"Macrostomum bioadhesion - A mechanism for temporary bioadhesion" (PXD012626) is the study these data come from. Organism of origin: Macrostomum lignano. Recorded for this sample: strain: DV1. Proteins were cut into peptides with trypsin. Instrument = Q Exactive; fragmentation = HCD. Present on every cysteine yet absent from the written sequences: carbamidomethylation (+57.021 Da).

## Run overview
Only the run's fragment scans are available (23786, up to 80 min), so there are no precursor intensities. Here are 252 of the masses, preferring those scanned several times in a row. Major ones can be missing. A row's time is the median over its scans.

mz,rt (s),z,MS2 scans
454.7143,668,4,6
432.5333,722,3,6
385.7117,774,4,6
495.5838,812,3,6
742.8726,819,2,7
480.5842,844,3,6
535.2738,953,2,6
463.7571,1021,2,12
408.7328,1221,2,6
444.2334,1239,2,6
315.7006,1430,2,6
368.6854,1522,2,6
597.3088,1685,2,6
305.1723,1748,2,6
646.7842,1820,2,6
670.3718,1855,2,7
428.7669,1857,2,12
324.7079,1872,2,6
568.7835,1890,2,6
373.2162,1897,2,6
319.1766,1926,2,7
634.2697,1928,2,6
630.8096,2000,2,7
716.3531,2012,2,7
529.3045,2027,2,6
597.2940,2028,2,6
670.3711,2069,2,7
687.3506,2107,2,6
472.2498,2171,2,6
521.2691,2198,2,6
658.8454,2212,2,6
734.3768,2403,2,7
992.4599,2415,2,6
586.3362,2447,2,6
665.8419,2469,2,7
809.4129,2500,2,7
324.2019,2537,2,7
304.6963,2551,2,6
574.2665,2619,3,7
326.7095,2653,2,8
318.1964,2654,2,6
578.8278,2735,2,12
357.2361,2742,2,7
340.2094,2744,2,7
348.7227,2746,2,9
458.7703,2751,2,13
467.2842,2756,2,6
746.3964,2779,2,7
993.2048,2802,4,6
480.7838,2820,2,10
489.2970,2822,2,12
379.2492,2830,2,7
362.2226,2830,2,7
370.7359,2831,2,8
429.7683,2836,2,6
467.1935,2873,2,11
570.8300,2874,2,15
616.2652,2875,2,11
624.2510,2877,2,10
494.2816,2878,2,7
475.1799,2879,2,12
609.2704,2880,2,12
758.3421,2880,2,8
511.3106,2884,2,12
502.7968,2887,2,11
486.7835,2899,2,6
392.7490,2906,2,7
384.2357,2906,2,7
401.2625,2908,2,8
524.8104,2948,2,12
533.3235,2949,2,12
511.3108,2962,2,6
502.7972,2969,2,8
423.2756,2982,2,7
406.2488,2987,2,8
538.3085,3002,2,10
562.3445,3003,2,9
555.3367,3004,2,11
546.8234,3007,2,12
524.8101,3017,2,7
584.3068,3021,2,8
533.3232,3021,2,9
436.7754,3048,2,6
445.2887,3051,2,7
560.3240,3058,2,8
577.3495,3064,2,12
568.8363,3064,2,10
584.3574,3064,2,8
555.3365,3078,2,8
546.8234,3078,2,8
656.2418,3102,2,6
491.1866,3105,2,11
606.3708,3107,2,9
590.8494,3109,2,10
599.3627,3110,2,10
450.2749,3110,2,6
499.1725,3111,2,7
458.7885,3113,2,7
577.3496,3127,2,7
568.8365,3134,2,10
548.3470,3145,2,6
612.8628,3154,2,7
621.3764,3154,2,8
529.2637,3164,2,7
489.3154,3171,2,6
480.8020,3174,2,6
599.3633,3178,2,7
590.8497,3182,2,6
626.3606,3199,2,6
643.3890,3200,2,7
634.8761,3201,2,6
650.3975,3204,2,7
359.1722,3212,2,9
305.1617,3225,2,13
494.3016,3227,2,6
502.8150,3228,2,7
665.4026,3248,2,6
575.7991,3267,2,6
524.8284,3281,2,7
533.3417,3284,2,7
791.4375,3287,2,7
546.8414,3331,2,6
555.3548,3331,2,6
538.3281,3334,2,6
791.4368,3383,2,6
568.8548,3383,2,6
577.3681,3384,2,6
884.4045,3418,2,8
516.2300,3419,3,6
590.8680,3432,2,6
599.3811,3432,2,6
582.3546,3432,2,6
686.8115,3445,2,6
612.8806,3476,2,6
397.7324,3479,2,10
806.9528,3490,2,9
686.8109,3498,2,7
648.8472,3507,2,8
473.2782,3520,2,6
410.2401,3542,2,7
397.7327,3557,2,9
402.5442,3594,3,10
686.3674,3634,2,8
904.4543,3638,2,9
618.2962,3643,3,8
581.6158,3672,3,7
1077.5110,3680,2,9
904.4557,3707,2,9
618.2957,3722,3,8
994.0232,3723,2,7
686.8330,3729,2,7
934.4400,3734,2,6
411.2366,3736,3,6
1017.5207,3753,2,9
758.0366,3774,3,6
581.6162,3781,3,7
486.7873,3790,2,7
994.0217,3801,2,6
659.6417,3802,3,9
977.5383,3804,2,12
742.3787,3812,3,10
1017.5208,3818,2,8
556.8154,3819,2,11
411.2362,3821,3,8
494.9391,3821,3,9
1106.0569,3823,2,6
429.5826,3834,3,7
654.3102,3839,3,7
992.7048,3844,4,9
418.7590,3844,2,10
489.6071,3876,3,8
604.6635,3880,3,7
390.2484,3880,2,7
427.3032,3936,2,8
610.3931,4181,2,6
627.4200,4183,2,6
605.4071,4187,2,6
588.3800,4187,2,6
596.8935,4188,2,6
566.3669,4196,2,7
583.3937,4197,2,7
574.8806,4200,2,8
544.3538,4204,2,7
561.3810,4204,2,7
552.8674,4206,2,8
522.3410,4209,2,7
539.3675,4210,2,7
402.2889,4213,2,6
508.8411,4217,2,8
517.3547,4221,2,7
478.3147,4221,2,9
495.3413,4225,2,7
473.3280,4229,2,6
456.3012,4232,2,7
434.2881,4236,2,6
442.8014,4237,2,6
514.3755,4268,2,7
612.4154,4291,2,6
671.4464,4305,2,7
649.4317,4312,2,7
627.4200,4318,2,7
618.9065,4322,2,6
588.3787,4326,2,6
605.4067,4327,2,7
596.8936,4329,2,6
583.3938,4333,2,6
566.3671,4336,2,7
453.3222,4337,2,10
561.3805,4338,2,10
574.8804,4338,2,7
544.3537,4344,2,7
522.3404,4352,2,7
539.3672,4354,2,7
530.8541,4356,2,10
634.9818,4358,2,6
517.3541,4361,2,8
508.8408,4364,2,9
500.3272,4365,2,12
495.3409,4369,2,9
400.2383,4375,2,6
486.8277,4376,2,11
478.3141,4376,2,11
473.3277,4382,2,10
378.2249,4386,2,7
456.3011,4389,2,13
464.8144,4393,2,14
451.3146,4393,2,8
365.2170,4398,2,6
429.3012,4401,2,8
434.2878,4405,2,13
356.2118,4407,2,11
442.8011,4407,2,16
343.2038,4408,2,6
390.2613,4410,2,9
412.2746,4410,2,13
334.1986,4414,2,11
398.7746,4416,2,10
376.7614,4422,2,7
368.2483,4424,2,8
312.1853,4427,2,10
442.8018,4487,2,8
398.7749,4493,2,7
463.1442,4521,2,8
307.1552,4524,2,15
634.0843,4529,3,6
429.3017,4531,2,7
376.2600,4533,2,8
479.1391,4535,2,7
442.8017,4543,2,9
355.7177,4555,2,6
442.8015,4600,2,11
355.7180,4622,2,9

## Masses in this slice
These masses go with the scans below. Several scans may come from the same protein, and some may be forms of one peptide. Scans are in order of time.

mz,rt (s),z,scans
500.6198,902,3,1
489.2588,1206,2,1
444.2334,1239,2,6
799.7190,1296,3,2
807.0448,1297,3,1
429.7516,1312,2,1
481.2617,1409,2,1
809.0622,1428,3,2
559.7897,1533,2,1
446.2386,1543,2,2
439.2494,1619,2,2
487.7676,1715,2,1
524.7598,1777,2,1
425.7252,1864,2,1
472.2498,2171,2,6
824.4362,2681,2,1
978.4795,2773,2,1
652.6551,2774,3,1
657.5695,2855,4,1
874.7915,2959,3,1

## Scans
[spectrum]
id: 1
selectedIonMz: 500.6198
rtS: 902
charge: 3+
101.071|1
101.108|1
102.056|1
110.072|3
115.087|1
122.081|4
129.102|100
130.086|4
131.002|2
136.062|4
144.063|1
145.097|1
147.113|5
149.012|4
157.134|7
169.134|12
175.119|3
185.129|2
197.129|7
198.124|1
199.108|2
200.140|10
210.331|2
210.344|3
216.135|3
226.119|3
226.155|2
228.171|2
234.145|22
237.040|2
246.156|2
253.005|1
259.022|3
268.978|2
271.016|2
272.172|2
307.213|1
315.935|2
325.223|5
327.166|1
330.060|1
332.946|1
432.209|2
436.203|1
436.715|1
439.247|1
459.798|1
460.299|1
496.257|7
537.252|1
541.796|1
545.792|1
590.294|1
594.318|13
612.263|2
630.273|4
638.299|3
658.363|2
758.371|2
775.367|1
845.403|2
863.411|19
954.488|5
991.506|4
Candidates, best first: {"LAKPVKPQTTSDSK": "75%"}
Fragment matches: y1-H2O (129.102), y2 (234.145), y8 (863.411), y11++ (594.318), b4-NH3++ (197.129), a2 (157.134), y9++ (496.257), y1 (147.113), int(KPV) (325.223), y1-NH3 (130.086), int(PQTTSD) (630.273), y9 (991.506), y6 (638.299), y2-H2O (216.135), b2 (185.129), y8-H2O (845.403), y12++ (658.363), y8++ (432.209), y4 (436.203), imm(K) (101.108), int(PQT) (327.166), y5 (537.252), imm(Q) (101.071), y12+++ (439.247), y10++ (545.792)

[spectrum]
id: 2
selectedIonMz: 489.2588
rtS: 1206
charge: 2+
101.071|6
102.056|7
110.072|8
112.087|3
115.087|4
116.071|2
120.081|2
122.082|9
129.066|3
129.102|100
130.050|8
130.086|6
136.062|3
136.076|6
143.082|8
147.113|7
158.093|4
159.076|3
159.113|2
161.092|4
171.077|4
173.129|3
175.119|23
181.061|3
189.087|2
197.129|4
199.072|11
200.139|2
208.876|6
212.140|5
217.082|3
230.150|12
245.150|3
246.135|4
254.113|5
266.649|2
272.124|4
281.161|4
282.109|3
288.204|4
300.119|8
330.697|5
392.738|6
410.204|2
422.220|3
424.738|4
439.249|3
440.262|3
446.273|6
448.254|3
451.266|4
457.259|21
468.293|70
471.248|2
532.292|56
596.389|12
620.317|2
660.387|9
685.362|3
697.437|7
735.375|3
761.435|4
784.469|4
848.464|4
Candidates, best first: {"(+42.01)-SSTKPM(+15.99)LR": "99%"}
Fragment matches: y4-CH4SO (468.293), y4 (532.292), y1 (175.119), precursor-CH4SO++ (457.259), y5-CH4SO (596.389), b2-H2O (199.072), y5 (660.387), b1 (130.050), b3-H2O (300.119), y6-CH4SO (697.437), a1 (102.056), y7-CH4SO++ (392.738), y5++ (330.697), y7++ (424.738), y7-CH4SO (784.469), y6 (761.435), y2 (288.204), y1-NH3 (158.093), y7 (848.464), imm(R-NH3) (112.087), b2 (217.082), y4++ (266.649), a2 (189.087)

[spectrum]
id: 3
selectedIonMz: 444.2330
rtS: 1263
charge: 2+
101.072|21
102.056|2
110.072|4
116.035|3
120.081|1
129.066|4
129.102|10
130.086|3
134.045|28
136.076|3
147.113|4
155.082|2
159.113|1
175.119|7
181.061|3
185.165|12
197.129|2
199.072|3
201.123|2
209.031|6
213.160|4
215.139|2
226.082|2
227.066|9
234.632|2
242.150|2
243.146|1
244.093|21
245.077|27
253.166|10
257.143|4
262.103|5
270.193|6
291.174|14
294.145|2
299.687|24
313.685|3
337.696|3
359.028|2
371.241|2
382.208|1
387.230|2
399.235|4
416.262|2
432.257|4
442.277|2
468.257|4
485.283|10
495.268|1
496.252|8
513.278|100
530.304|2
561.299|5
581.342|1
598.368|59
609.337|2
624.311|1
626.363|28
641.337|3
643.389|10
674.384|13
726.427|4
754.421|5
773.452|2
Candidates, best first: {"LRENIQD": "98%"}
Fragment matches: b4 (513.278), a5 (598.368), b5 (626.363), y1 (134.045), y2-NH3 (245.077), y2-H2O (244.093), imm(Q) (101.072), b2-NH3 (253.166), a4 (485.283), b4-NH3 (496.252), b2 (270.193), b6 (754.421), y2 (262.103), b3 (399.235), b4++ (257.143), a6 (726.427), b5++ (313.685), y1-H2O (116.035), imm(E) (102.056), b5-NH3 (609.337), int(IQ) (242.150), a3 (371.241), b3-NH3 (382.208), b4-H2O (495.268)

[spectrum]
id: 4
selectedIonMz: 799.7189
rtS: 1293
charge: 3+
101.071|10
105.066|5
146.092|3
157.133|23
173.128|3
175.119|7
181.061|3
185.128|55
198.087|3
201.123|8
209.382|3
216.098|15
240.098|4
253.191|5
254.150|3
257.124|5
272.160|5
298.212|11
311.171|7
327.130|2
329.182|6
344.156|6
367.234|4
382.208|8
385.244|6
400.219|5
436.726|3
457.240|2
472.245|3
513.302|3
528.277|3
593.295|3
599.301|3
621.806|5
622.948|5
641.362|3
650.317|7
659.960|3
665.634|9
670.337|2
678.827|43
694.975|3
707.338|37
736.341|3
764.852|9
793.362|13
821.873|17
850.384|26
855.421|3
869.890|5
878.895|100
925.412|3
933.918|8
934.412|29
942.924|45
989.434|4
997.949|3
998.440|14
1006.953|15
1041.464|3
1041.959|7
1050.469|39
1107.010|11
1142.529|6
Candidates, best first: {"IALSQQGGGGDGGGGGGGAAGGAAGGGNRR": "80%", "IALSQQGGGGGDGGGGGGAAGGAAGGGNRR": "10%"}
Fragment matches for the leading candidate: y24++ (878.895), b2 (185.128), y25++ (942.924), y18++ (678.827), y27++ (1050.469), y19++ (707.338), y25-NH3++ (934.412), y23++ (850.384), a2 (157.133), y22++ (821.873), y26++ (1006.953), int(SQ) (216.098), y26-NH3++ (998.440), y21++ (793.362), b3 (298.212), y28++ (1107.010), imm(Q) (101.071), y20++ (764.852), y25-H2O++ (933.918), int(LS) (201.123), int(LSQ-H2O) (311.171), y1 (175.119), y27-NH3++ (1041.959), y17++ (650.317), int(SQQ) (344.156), int(LSQ) (329.182), b4 (385.244), y29++ (1142.529), int(ALSQ) (400.219), int(QQ) (257.124), y16++ (621.806), int(ALS) (272.160), y24-H2O++ (869.890), b4-H2O (367.234), y6-NH3 (599.301), y15++ (593.295), y26-H2O++ (997.949), b6 (641.362), int(LS-CO) (173.128), y10-NH3 (855.421), b5 (513.302), y27-H2O++ (1041.464), y10++ (436.726), y11++ (472.245), int(SQ-H2O) (198.087), int(ALS-H2O) (254.150), int(LSQQ) (457.240), y7-NH3 (670.337)

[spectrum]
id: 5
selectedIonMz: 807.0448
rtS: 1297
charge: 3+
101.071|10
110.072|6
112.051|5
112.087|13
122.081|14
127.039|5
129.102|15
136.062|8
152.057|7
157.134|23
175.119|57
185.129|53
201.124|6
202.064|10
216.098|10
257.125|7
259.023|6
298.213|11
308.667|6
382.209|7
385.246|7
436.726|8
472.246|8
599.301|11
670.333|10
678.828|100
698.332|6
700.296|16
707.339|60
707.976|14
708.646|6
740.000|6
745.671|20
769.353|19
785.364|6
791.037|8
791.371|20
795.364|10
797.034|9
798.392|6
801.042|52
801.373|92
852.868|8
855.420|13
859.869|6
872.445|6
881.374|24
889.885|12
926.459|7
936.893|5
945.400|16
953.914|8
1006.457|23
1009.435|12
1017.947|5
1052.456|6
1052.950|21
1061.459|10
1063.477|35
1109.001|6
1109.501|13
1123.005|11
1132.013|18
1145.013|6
Candidates, best first: {"IALSQQGGGGGDGGGGGGAAGGAAGGGNRR and a sodium ion in place of a proton (+21.982 Da), position not fixed by the fragments": "40%"}
Fragment matches: y18++ (678.828), precursor-NH3+++ (801.373), y1 (175.119), b2 (185.129), precursor-H2O+++ (801.042), b12 (1063.477), y24-NH3++ (881.374), a2 (157.134), y27-NH3++ (1052.950), y28+++ (745.671), y29+++ (769.353), y25-NH3++ (945.400), y27+++ (707.976), y28-H2O++ isotope (1109.501), y10-NH3 (855.420), imm(R-NH3) (112.087), y24++ (889.885), y26-NH3++ (1009.435), b3 (298.213), b29++ (1123.005), y6-NH3 (599.301), y27++ (1061.459), y7-NH3 (670.333), imm(Q) (101.071), int(SQ) (216.098), y23-NH3++ (852.868), y11++ (472.246), y10++ (436.726), y25++ (953.914), b4 (385.246), int(QQ) (257.125), y9-NH3 (798.392), y6++ (308.667), y27-H2O++ (1052.456), y29-NH3++ (1145.013), y28-H2O++ (1109.001), y10 (872.445), int(LS) (201.124), y26++ (1017.947)

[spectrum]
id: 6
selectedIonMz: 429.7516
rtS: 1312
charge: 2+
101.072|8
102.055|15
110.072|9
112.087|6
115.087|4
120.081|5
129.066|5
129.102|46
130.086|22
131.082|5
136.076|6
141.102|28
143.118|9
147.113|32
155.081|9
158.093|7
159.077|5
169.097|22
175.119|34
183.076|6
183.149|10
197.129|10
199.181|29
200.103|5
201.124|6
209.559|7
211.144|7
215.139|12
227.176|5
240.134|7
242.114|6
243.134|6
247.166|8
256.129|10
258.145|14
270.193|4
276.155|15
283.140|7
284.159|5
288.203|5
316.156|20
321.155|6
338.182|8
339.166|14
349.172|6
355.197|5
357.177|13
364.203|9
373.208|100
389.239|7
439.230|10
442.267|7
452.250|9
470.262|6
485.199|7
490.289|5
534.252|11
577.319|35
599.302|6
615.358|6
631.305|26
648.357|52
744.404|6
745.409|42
Candidates, best first: {"IPASTIEK": "99%"}
Fragment matches: y7++ (373.208), y6 (648.357), y1-H2O (129.102), y7 (745.409), y5 (577.319), y1 (147.113), int(PA-CO) (141.102), y1-NH3 (130.086), int(PA) (169.097), imm(E) (102.055), y2 (276.155), y2-H2O (258.145), int(PAST) (357.177), int(TI) (215.139), int(TI-H2O) (197.129), a2 (183.149), int(PAS) (256.129), y7-H2O++ (364.203), b5-H2O (452.250), y3 (389.239), b2 (211.144), a5 (442.267), b5 (470.262), int(PASTIE) (599.302), int(IE) (243.134), int(AS) (159.077), int(AS-CO) (131.082), y4 (490.289)

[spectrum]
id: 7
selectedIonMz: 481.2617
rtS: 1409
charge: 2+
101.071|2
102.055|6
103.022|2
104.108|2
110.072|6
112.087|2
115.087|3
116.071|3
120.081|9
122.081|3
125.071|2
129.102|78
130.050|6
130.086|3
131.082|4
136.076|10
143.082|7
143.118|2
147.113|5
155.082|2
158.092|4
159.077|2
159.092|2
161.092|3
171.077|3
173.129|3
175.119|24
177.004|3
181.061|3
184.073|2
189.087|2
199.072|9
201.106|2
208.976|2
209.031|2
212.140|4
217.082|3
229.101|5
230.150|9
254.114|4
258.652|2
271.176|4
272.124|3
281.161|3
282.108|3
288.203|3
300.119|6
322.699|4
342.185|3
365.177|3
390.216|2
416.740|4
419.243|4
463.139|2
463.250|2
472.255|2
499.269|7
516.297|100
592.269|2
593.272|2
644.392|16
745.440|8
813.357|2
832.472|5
Compared with scan 2, the neutral mass is about 15.99 Da lighter. Shared peaks include scan 2's b1, b2, y1 and y2. Shifted by that mass, divided by the ion's charge: that scan's y4 to 516.297, y4++ to 258.652, y5 to 644.392, y5++ to 322.699, y6 to 745.440.
Candidates, best first: {"(+42.01)-SSTKPMLR": "99%"}
Fragment matches: y4 (516.297), y1 (175.119), y5 (644.392), int(TK) (230.150), b2-H2O (199.072), y6 (745.440), y4-NH3 (499.269), b1 (130.050), a1 (102.055), b3-H2O (300.119), y7 (832.472), int(PM) (229.101), y5++ (322.699), int(TK-H2O) (212.140), y2-NH3 (271.176), y1-NH3 (158.092), y7++ (416.740), y3 (419.243), y2 (288.203), b2 (217.082), int(PML) (342.185), a2 (189.087), imm(R-NH3) (112.087), precursor-H2O++ (472.255), y4++ (258.652), int(PM-CO) (201.106)

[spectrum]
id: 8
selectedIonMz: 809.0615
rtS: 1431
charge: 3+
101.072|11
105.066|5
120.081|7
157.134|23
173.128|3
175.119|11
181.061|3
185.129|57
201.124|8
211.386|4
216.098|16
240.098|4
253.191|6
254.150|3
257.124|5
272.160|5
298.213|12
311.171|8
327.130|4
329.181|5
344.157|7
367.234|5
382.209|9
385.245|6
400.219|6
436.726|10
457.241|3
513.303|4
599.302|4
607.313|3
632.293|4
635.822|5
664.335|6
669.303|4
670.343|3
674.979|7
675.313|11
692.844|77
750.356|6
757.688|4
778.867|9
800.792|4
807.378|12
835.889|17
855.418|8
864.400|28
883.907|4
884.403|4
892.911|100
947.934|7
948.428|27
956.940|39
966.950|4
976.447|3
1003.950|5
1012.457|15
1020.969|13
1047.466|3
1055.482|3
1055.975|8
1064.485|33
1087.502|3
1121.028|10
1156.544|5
Candidates, best first: {"IALSQQGGGGGDGGGGGGAVGGAAGGGNRR": "99%"}
Fragment matches: y24++ (892.911), y18++ (692.844), b2 (185.129), y25++ (956.940), y27++ (1064.485), y23++ (864.400), y25-NH3++ (948.428), a2 (157.134), y22++ (835.889), int(SQ) (216.098), y26-NH3++ (1012.457), y26++ (1020.969), b3 (298.213), y21++ (807.378), imm(Q) (101.072), y1 (175.119), y28++ (1121.028), y10++ (436.726), y20++ (778.867), y10-NH3 (855.418), int(LS) (201.124), y27-NH3++ (1055.975), int(LSQ-H2O) (311.171), y25-H2O++ (947.934), int(SQQ) (344.157), y17++ (664.335), y19++ (750.356), b4 (385.245), int(ALSQ) (400.219), int(ALS) (272.160), y29++ (1156.544), int(LSQ) (329.181), int(QQ) (257.124), y16++ (635.822), b4-H2O (367.234), y24-NH3++ (884.403), y6-NH3 (599.302), y24-H2O++ (883.907), b5 (513.303), int(LS-CO) (173.128), y15++ (607.313), y7-NH3 (670.343), y27-H2O++ (1055.482), int(ALS-H2O) (254.150), int(LSQQ) (457.241)

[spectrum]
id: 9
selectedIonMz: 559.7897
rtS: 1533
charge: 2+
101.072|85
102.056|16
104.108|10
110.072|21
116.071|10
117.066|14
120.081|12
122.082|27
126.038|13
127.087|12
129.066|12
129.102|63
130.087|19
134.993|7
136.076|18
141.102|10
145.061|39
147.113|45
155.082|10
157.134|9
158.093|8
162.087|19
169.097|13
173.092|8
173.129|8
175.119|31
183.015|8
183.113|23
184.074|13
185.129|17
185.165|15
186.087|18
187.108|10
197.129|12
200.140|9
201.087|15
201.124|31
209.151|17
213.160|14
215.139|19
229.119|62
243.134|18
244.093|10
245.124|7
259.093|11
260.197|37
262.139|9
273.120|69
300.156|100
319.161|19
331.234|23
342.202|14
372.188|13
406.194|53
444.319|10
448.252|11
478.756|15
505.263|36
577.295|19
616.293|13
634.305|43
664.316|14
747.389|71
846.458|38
Candidates, best first: {"SGQVLEVSGDK": "99%"}
Fragment matches: imm(Q) (101.072), y7 (747.389), b3 (273.120), y1-H2O (129.102), y4 (406.194), y1 (147.113), y6 (634.305), b2 (145.061), y8 (846.458), y5 (505.263), y3 (319.161), y1-NH3 (130.087), imm(E) (102.056), y9-H2O++ (478.756), int(VLE) (342.202), a2 (117.066), b4 (372.188), y6-H2O (616.293), y2 (262.139), a3 (245.124)

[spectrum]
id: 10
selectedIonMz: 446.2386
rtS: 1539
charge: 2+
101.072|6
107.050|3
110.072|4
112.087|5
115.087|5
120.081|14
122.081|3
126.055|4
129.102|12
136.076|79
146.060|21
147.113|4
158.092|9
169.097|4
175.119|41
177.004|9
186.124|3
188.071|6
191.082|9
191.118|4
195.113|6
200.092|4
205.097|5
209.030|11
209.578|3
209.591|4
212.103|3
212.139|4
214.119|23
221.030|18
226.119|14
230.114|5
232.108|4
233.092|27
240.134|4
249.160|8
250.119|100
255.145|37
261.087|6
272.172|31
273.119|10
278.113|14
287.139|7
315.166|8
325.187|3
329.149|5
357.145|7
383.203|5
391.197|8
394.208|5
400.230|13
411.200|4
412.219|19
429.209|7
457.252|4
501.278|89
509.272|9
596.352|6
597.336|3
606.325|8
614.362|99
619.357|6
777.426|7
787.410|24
Candidates, best first: {"NYLTQPR": "99%"}
Fragment matches: a2 (250.119), y5 (614.362), y4 (501.278), imm(Y) (136.076), y1 (175.119), y2-NH3 (255.145), y2 (272.172), b2 (278.113), int(QP) (226.119), y3 (400.230), y1-NH3 (158.092), b3 (391.197), y6 (777.426), imm(Q) (101.072), y5-H2O (596.352), b2-NH3 (261.087), int(TQ) (230.114), y3-NH3 (383.203), imm(R-NH3) (112.087), y5-NH3 (597.336), int(TQ-H2O) (212.103)

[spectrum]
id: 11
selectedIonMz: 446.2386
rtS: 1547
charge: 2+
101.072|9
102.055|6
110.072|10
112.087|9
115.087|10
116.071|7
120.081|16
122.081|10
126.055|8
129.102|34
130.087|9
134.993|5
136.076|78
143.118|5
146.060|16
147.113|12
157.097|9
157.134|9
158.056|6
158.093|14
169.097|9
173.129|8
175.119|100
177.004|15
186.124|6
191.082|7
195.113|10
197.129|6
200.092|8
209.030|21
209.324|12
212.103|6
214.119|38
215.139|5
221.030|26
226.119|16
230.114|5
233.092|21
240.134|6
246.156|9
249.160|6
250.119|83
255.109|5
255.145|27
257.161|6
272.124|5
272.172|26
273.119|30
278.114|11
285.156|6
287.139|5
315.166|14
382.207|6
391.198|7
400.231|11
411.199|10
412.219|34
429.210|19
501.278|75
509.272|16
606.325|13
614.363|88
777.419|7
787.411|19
Same precursor as scan 10 and at about the same time. Shared peaks include scan 10's b2, b3, y1, y2, y3, y4, y5 and y6.
Candidates, best first: {"NYLTQPR": "99%"}
Fragment matches: y1 (175.119), y5 (614.363), a2 (250.119), imm(Y) (136.076), y4 (501.278), y2-NH3 (255.145), y2 (272.172), int(QP) (226.119), y1-NH3 (158.093), y3 (400.231), b2 (278.114), imm(Q) (101.072), imm(R-NH3) (112.087), y6 (777.419), b3 (391.198), int(LT-H2O) (197.129), int(TQ-H2O) (212.103), int(TQ) (230.114), int(LT) (215.139)

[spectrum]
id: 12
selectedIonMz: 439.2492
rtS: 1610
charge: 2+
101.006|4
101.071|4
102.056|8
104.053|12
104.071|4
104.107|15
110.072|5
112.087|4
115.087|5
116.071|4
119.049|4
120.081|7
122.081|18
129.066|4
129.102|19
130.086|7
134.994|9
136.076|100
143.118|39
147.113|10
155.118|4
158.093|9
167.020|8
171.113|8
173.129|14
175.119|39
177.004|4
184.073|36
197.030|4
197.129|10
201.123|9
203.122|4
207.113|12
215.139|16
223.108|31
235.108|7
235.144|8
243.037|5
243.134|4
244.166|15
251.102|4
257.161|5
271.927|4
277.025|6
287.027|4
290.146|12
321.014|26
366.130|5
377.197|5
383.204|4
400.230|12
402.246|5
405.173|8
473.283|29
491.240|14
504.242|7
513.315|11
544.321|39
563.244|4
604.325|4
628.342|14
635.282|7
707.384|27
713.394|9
Candidates, best first: {"GLYAAQVR": "98%"}
Fragment matches: imm(Y) (136.076), y5 (544.321), y1 (175.119), a2 (143.118), y4 (473.283), y6 (707.384), y1-NH3 (158.093), b2 (171.113), y3 (402.246), y2-NH3 (257.161), imm(R-NH3) (112.087), imm(Q) (101.071)
Likely co-fragmented peptide: SYDLPQR (2+, m/z 439.72): b2 (251.102), b3 (366.130), y3 (400.230), y4 (513.315), y5 (628.342)

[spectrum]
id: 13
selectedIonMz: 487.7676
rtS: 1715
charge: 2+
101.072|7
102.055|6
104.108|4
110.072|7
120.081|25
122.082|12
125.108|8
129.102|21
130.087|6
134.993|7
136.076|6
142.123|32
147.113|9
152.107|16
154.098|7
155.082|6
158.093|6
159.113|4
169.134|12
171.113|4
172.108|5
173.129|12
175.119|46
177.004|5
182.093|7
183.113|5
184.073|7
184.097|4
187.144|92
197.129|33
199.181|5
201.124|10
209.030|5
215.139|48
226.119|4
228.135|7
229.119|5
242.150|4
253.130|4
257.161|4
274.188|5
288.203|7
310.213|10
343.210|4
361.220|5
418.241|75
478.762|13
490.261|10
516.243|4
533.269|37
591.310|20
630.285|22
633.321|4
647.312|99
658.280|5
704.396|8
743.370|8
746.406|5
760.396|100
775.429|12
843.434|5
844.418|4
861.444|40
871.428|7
Candidates, best first: {"LTLNDGSVR": "99%"}
Fragment matches: y7 (760.396), y6 (647.312), a2 (187.144), y4 (418.241), b2 (215.139), y1 (175.119), y8 (861.444), y5 (533.269), b2-H2O (197.129), y6-NH3 (630.285), precursor-H2O++ (478.762), b3-H2O (310.213), y7-NH3 (743.370), int(LN) (228.135), y1-NH3 (158.093), y2 (274.188), y8-H2O (843.434), y3 (361.220), y5-NH3 (516.243), y8-NH3 (844.418), y2-NH3 (257.161), y3-H2O (343.210)

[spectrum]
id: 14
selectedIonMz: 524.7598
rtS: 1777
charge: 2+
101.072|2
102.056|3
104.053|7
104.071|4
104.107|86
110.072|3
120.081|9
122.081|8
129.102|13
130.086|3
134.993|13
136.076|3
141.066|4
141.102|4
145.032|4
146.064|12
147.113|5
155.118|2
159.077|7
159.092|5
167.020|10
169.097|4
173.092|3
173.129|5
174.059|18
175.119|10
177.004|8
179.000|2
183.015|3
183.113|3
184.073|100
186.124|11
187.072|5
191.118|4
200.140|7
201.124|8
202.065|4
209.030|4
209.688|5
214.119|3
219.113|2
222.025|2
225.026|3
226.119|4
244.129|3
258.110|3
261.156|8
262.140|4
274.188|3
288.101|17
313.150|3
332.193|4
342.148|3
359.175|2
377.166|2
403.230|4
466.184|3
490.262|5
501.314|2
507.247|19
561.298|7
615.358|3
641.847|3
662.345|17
Candidates, best first: {"(+42.01)-MNVTASAANK": "99%"}
Fragment matches: b1 (174.059), y7 (662.345), b2 (288.101), y1-H2O (129.102), a1 (146.064), y2 (261.156), y6 (561.298), imm(M) (104.053), y1 (147.113), y5 (490.262), y3 (332.193), y4 (403.230), y1-NH3 (130.086), y2-NH3 (244.129), a3 (359.175)

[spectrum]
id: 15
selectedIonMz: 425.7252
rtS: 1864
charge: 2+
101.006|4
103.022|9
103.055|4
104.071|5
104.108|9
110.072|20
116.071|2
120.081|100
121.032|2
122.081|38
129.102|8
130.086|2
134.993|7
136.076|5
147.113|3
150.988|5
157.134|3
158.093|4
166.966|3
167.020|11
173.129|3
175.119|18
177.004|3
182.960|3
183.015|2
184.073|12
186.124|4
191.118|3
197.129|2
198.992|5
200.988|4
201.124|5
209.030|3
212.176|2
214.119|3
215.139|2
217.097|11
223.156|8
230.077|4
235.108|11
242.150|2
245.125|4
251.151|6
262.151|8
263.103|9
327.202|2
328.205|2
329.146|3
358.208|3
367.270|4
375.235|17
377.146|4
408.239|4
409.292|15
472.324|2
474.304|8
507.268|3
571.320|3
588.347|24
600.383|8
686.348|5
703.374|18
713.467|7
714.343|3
Candidates, best first: {"FDNVLSR": "99%"}
Fragment matches: imm(F) (120.081), y5 (588.347), y6 (703.374), y1 (175.119), y3 (375.235), a2 (235.108), b2 (263.103), y2 (262.151), y4 (474.304), y6-NH3 (686.348), int(LS) (201.124), y1-NH3 (158.093), int(NV-CO) (186.124), y2-NH3 (245.125), int(DN) (230.077), b3 (377.146), y5-NH3 (571.320), int(NV) (214.119), int(LS-CO) (173.129), y3-NH3 (358.208), int(DNV) (329.146), int(NVL) (327.202)

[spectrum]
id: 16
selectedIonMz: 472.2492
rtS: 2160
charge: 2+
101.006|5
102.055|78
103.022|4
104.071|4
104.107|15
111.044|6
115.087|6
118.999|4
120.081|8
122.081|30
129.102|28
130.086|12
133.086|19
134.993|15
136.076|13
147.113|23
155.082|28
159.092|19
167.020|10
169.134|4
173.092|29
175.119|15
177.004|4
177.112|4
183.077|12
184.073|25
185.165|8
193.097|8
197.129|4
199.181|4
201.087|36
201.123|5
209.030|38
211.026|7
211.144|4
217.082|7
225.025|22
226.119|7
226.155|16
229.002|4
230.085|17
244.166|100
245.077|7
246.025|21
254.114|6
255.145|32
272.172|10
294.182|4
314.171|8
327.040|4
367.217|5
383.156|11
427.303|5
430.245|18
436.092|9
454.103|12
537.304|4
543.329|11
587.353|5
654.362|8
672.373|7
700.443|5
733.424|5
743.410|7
Candidates, best first: {"EAAELWPK": "99%"}
Fragment matches: y2 (244.166), a1 (102.055), b2 (201.087), a2 (173.092), y1-H2O (129.102), y1 (147.113), imm(W) (159.092), y3 (430.245), y2-H2O (226.155), b2-H2O (183.077), y1-NH3 (130.086), y4 (543.329), b4-H2O (383.156), int(AEL) (314.171), y5-H2O (654.362), y5 (672.373), y6 (743.410), b3-H2O (254.114)

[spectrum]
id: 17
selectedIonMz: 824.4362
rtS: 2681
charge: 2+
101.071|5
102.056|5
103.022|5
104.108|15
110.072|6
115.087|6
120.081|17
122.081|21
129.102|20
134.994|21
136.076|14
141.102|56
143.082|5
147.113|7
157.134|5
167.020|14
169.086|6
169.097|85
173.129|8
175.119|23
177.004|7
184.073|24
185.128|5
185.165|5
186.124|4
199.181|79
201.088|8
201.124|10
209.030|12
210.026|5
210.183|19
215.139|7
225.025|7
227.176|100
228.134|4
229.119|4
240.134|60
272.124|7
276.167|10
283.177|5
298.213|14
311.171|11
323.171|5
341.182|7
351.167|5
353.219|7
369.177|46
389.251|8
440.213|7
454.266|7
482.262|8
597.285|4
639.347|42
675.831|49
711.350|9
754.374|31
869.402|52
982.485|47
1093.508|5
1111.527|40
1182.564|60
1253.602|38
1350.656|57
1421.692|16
Candidates, best first: {"ILAPAAEIDDSYITR": "99%"}
Fragment matches: b2 (227.176), int(AP) (169.097), a2 (199.181), int(APA) (240.134), y10 (1182.564), y12 (1350.656), int(AP-CO) (141.102), y7 (869.402), y12++ (675.831), y8 (982.485), int(PAAE) (369.177), y5 (639.347), y9 (1111.527), y11 (1253.602), y6 (754.374), y1 (175.119), y13 (1421.692), b3 (298.213), imm(Y) (136.076), int(APAA) (311.171), y2 (276.167), int(ID-CO) (201.124), y13++ (711.350), int(PAAEI) (482.262), int(AE) (201.088), y3 (389.251), int(IT) (215.139), int(AAE) (272.124), int(LAPA) (353.219), int(AA-CO) (115.087), int(AA) (143.082), int(LA) (185.128), imm(E) (102.056), y9-H2O (1093.508), int(LA-CO) (157.134), int(PAAEID) (597.285), int(ID) (229.119)

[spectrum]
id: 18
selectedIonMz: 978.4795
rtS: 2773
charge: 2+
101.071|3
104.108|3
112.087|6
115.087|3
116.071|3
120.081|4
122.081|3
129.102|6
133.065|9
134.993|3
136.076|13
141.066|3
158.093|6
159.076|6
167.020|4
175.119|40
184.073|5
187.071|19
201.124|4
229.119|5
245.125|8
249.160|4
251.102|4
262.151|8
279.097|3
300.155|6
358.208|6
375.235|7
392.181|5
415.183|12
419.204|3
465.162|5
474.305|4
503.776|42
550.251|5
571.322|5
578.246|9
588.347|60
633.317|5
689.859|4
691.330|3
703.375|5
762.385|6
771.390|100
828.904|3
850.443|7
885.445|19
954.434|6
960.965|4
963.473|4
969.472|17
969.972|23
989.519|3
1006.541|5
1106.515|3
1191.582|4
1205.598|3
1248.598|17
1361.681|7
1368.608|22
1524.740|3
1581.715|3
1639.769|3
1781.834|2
Compared with scan 15, the neutral mass is about 1105.51 Da heavier. Recurring here: that scan's y1, y2, y3, y4, y5 and y6. Shifted by that mass: scan 15's b2 to 1368.608 (b12 here).
Candidates, best first: {"GEIDYLGSDRFDNVLSR": "99%"}
Fragment matches: y13++ (771.390), y5 (588.347), y8++ (503.776), y1 (175.119), precursor-NH3++ (969.972), b12 (1368.608), y15++ (885.445), b2 (187.071), precursor-H2O++ (969.472), y11-NH3 (1248.598), imm(Y) (136.076), b4 (415.183), b5 (578.246), y2 (262.151), y2-NH3 (245.125), y12-NH3 (1361.681), y7 (850.443), y3 (375.235), a2 (159.076), b3 (300.155), y3-NH3 (358.208), imm(R-NH3) (112.087), y1-NH3 (158.093), y13-H2O++ (762.385), int(ID) (229.119), y8 (1006.541), int(IDY) (392.181), y6 (703.375), y5-NH3 (571.322), y11++ (633.317), a5 (550.251), y10-NH3 (1191.582), int(LS) (201.124), y4 (474.305), y12++ (689.859), int(DY-CO) (251.102), imm(F) (120.081), int(DY) (279.097), y8-NH3 (989.519), y14++ (828.904), b6 (691.330), b14 (1581.715), b10 (1106.515), y14-NH3 (1639.769), int(DRF) (419.204), y13-NH3 (1524.740), b16 (1781.834)

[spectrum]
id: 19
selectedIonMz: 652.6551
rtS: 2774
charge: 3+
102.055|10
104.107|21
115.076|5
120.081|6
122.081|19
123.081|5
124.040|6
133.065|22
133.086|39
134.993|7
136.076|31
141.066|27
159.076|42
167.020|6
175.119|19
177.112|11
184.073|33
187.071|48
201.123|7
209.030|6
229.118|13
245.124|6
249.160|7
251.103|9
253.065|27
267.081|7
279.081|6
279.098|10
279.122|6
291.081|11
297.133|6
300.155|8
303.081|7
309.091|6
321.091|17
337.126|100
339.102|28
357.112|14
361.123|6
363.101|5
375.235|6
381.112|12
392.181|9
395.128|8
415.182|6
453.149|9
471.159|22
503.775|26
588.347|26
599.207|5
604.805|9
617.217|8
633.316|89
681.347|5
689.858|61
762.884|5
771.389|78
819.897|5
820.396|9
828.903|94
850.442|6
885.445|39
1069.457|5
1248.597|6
Same neutral mass as scan 18, at another charge and at about the same time. The peaks in common include scan 18's y5, y7, y8++, y11++, y12++, y13++, y14++ and y15++.
Candidates, best first: {"GEIDYLGSDRFDNVLSR": "99%"}
Fragment matches: y14++ (828.903), y11++ (633.316), y13++ (771.389), y12++ (689.858), b2 (187.071), a2 (159.076), y15++ (885.445), imm(Y) (136.076), y8++ (503.775), y5 (588.347), y1 (175.119), int(ID) (229.118), imm(E) (102.055), int(DY) (279.098), int(DY-CO) (251.103), int(IDY) (392.181), y14-NH3++ (820.396), y10++ (604.805), b3 (300.155), int(LS) (201.123), b4 (415.182), y11-NH3 (1248.597), y7 (850.442), imm(F) (120.081), y2-NH3 (245.124), y3 (375.235), y14-H2O++ (819.897), y12-NH3++ (681.347)

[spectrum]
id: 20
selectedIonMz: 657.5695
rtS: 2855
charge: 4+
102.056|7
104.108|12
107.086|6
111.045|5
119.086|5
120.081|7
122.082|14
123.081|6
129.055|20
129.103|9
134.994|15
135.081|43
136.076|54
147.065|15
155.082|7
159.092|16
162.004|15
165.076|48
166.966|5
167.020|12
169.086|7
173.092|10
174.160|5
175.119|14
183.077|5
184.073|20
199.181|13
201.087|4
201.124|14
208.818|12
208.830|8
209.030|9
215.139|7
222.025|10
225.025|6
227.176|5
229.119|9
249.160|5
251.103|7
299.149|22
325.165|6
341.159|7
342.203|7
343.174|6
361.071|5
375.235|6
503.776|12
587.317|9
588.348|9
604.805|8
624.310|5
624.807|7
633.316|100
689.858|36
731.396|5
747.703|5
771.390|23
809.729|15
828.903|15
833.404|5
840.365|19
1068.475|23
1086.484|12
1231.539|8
Compared with scan 18, the neutral mass is about 671.30 Da heavier. Shared peaks include that scan's y1, y3, y5, y8++, y11++, y12++, y13++ and y14++. Moved by the same mass: scan 18's b4 to 1086.484 (b9 here).
Candidates, best first: {"EAWERGEIDYLGSDRFDNVLSR": "99%"}
Fragment matches: y11++ (633.316), imm(Y) (136.076), y12++ (689.858), y13++ (771.390), b9-H2O (1068.475), b7-H2O (840.365), imm(W) (159.092), y14++ (828.903), y20+++ (809.729), y1 (175.119), int(LS) (201.124), b9 (1086.484), y8++ (503.776), a2 (173.092), int(ID) (229.119), y5 (588.348), b10-H2O (1231.539), y10++ (604.805), a1 (102.056), y11-NH3++ (624.807), imm(F) (120.081), int(ERG) (343.174), y3 (375.235), int(ERG-H2O) (325.165), y11-H2O++ (624.310), y19+++ (747.703), b2-H2O (183.077), y21+++ (833.404), b2 (201.087)

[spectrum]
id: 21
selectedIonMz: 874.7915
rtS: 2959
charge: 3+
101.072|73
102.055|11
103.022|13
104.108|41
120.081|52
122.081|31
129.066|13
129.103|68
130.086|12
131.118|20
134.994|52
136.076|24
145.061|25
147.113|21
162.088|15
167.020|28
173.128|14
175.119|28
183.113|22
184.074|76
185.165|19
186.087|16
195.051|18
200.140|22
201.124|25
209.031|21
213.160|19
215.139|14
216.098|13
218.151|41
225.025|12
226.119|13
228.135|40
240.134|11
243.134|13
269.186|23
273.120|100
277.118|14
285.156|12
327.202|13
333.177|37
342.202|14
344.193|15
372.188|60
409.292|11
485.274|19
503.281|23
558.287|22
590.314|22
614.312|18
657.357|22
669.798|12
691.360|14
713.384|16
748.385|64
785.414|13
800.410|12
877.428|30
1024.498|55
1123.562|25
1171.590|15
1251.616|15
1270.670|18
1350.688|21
Candidates, best first: {"SGQVLEVSGDKAVVQVFEGTSGIDAK picked at isotope +2": "99%"}
Fragment matches: b3 (273.120), imm(Q) (101.072), y1-H2O (129.103), y8 (748.385), b4 (372.188), y10 (1024.498), imm(F) (120.081), y2 (218.151), int(QV) (228.135), y3 (333.177), y9 (877.428), b2 (145.061), y11 (1123.562), y2-NH3 (201.124), y5 (503.281), y2-H2O (200.140), y6 (590.314), y13 (1350.688), y1 (147.113), b5 (485.274), int(VL) (213.160), int(VL-CO) (185.165), b13 (1270.670), b6 (614.312), int(GQ) (186.087), b7 (713.384), a4 (344.193), y12 (1251.616), b12 (1171.590), int(FE) (277.118), int(VLE) (342.202), y7 (691.360), int(LE-CO) (215.139), int(VVQ) (327.202), int(LE) (243.134), int(GQV) (285.156), b8 (800.410), y1-NH3 (130.086), imm(E) (102.055)

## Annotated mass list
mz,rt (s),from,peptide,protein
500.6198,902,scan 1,LAKPVKPQTTSDSK (uncertain),-
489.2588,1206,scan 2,(+42.01)-SSTKPM(+15.99)LR,Uncharacterized protein (A0A267EHS0)
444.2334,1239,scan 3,LRENIQD,glycogenin glucosyltransferase (A0A1I8I0Q4)
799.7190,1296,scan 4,IALSQQGGGGDGGGGGGGAAGGAAGGGNRR (uncertain),-
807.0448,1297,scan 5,IALSQQGGGGGDGGGGGGAAGGAAGGGNRR with a sodium ion in place of a proton (+21.982 Da); the site is not settled (only a guess),"glycogenin glucosyltransferase (A0A1I8I0Q4), if the peptide is right"
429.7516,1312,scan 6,IPASTIEK,Vacuolar proton pump subunit B (A0A267F2C3)
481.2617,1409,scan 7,(+42.01)-SSTKPMLR,Uncharacterized protein (A0A267EHS0)
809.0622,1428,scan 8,IALSQQGGGGGDGGGGGGAVGGAAGGGNRR,a variant or close relative of glycogenin glucosyltransferase (A0A1I8I0Q4)
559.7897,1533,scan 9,SGQVLEVSGDK,Vacuolar proton pump subunit B (A0A267F2C3)
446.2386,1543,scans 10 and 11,NYLTQPR,Vacuolar proton pump subunit B (A0A267F2C3)
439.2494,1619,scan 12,GLYAAQVR,Uncharacterized protein (A0A267EHS0)
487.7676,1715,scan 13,LTLNDGSVR,Vacuolar proton pump subunit B (A0A267F2C3)
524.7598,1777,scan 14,(+42.01)-MNVTASAANK,Vacuolar proton pump subunit B (A0A267F2C3)
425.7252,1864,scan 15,FDNVLSR,glycogenin glucosyltransferase (A0A1I8I0Q4)
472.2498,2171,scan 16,EAAELWPK,Large ribosomal subunit protein uL14 (A0A267EQJ2)
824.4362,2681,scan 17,ILAPAAEIDDSYITR,glycogenin glucosyltransferase (A0A1I8I0Q4)
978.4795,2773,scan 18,GEIDYLGSDRFDNVLSR,glycogenin glucosyltransferase (A0A1I8I0Q4)
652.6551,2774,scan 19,GEIDYLGSDRFDNVLSR,glycogenin glucosyltransferase (A0A1I8I0Q4)
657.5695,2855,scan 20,EAWERGEIDYLGSDRFDNVLSR,glycogenin glucosyltransferase (A0A1I8I0Q4)
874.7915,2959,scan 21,SGQVLEVSGDKAVVQVFEGTSGIDAK picked at isotope +2,Vacuolar proton pump subunit B (A0A267F2C3)

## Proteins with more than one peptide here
- Scans 2, 7 and 12: 2 peptides of Uncharacterized protein (BOX15_Mlig014697g1, A0A267EHS0). These scans cover residues 4-19 of its 89 residues.
- Scans 3, 8, 15, 17, 18, 19 and 20: 6 peptides of glycogenin glucosyltransferase (A0A1I8I0Q4) or of its close relatives. Scan 5 may belong here too.
- Scans 6, 9, 10, 11, 13, 14 and 21: 6 peptides of Vacuolar proton pump subunit B (BOX15_Mlig034546g1, A0A267F2C3). These scans cover residues 1-10, 19-25, 55-89 and 477-484 of its 494 residues.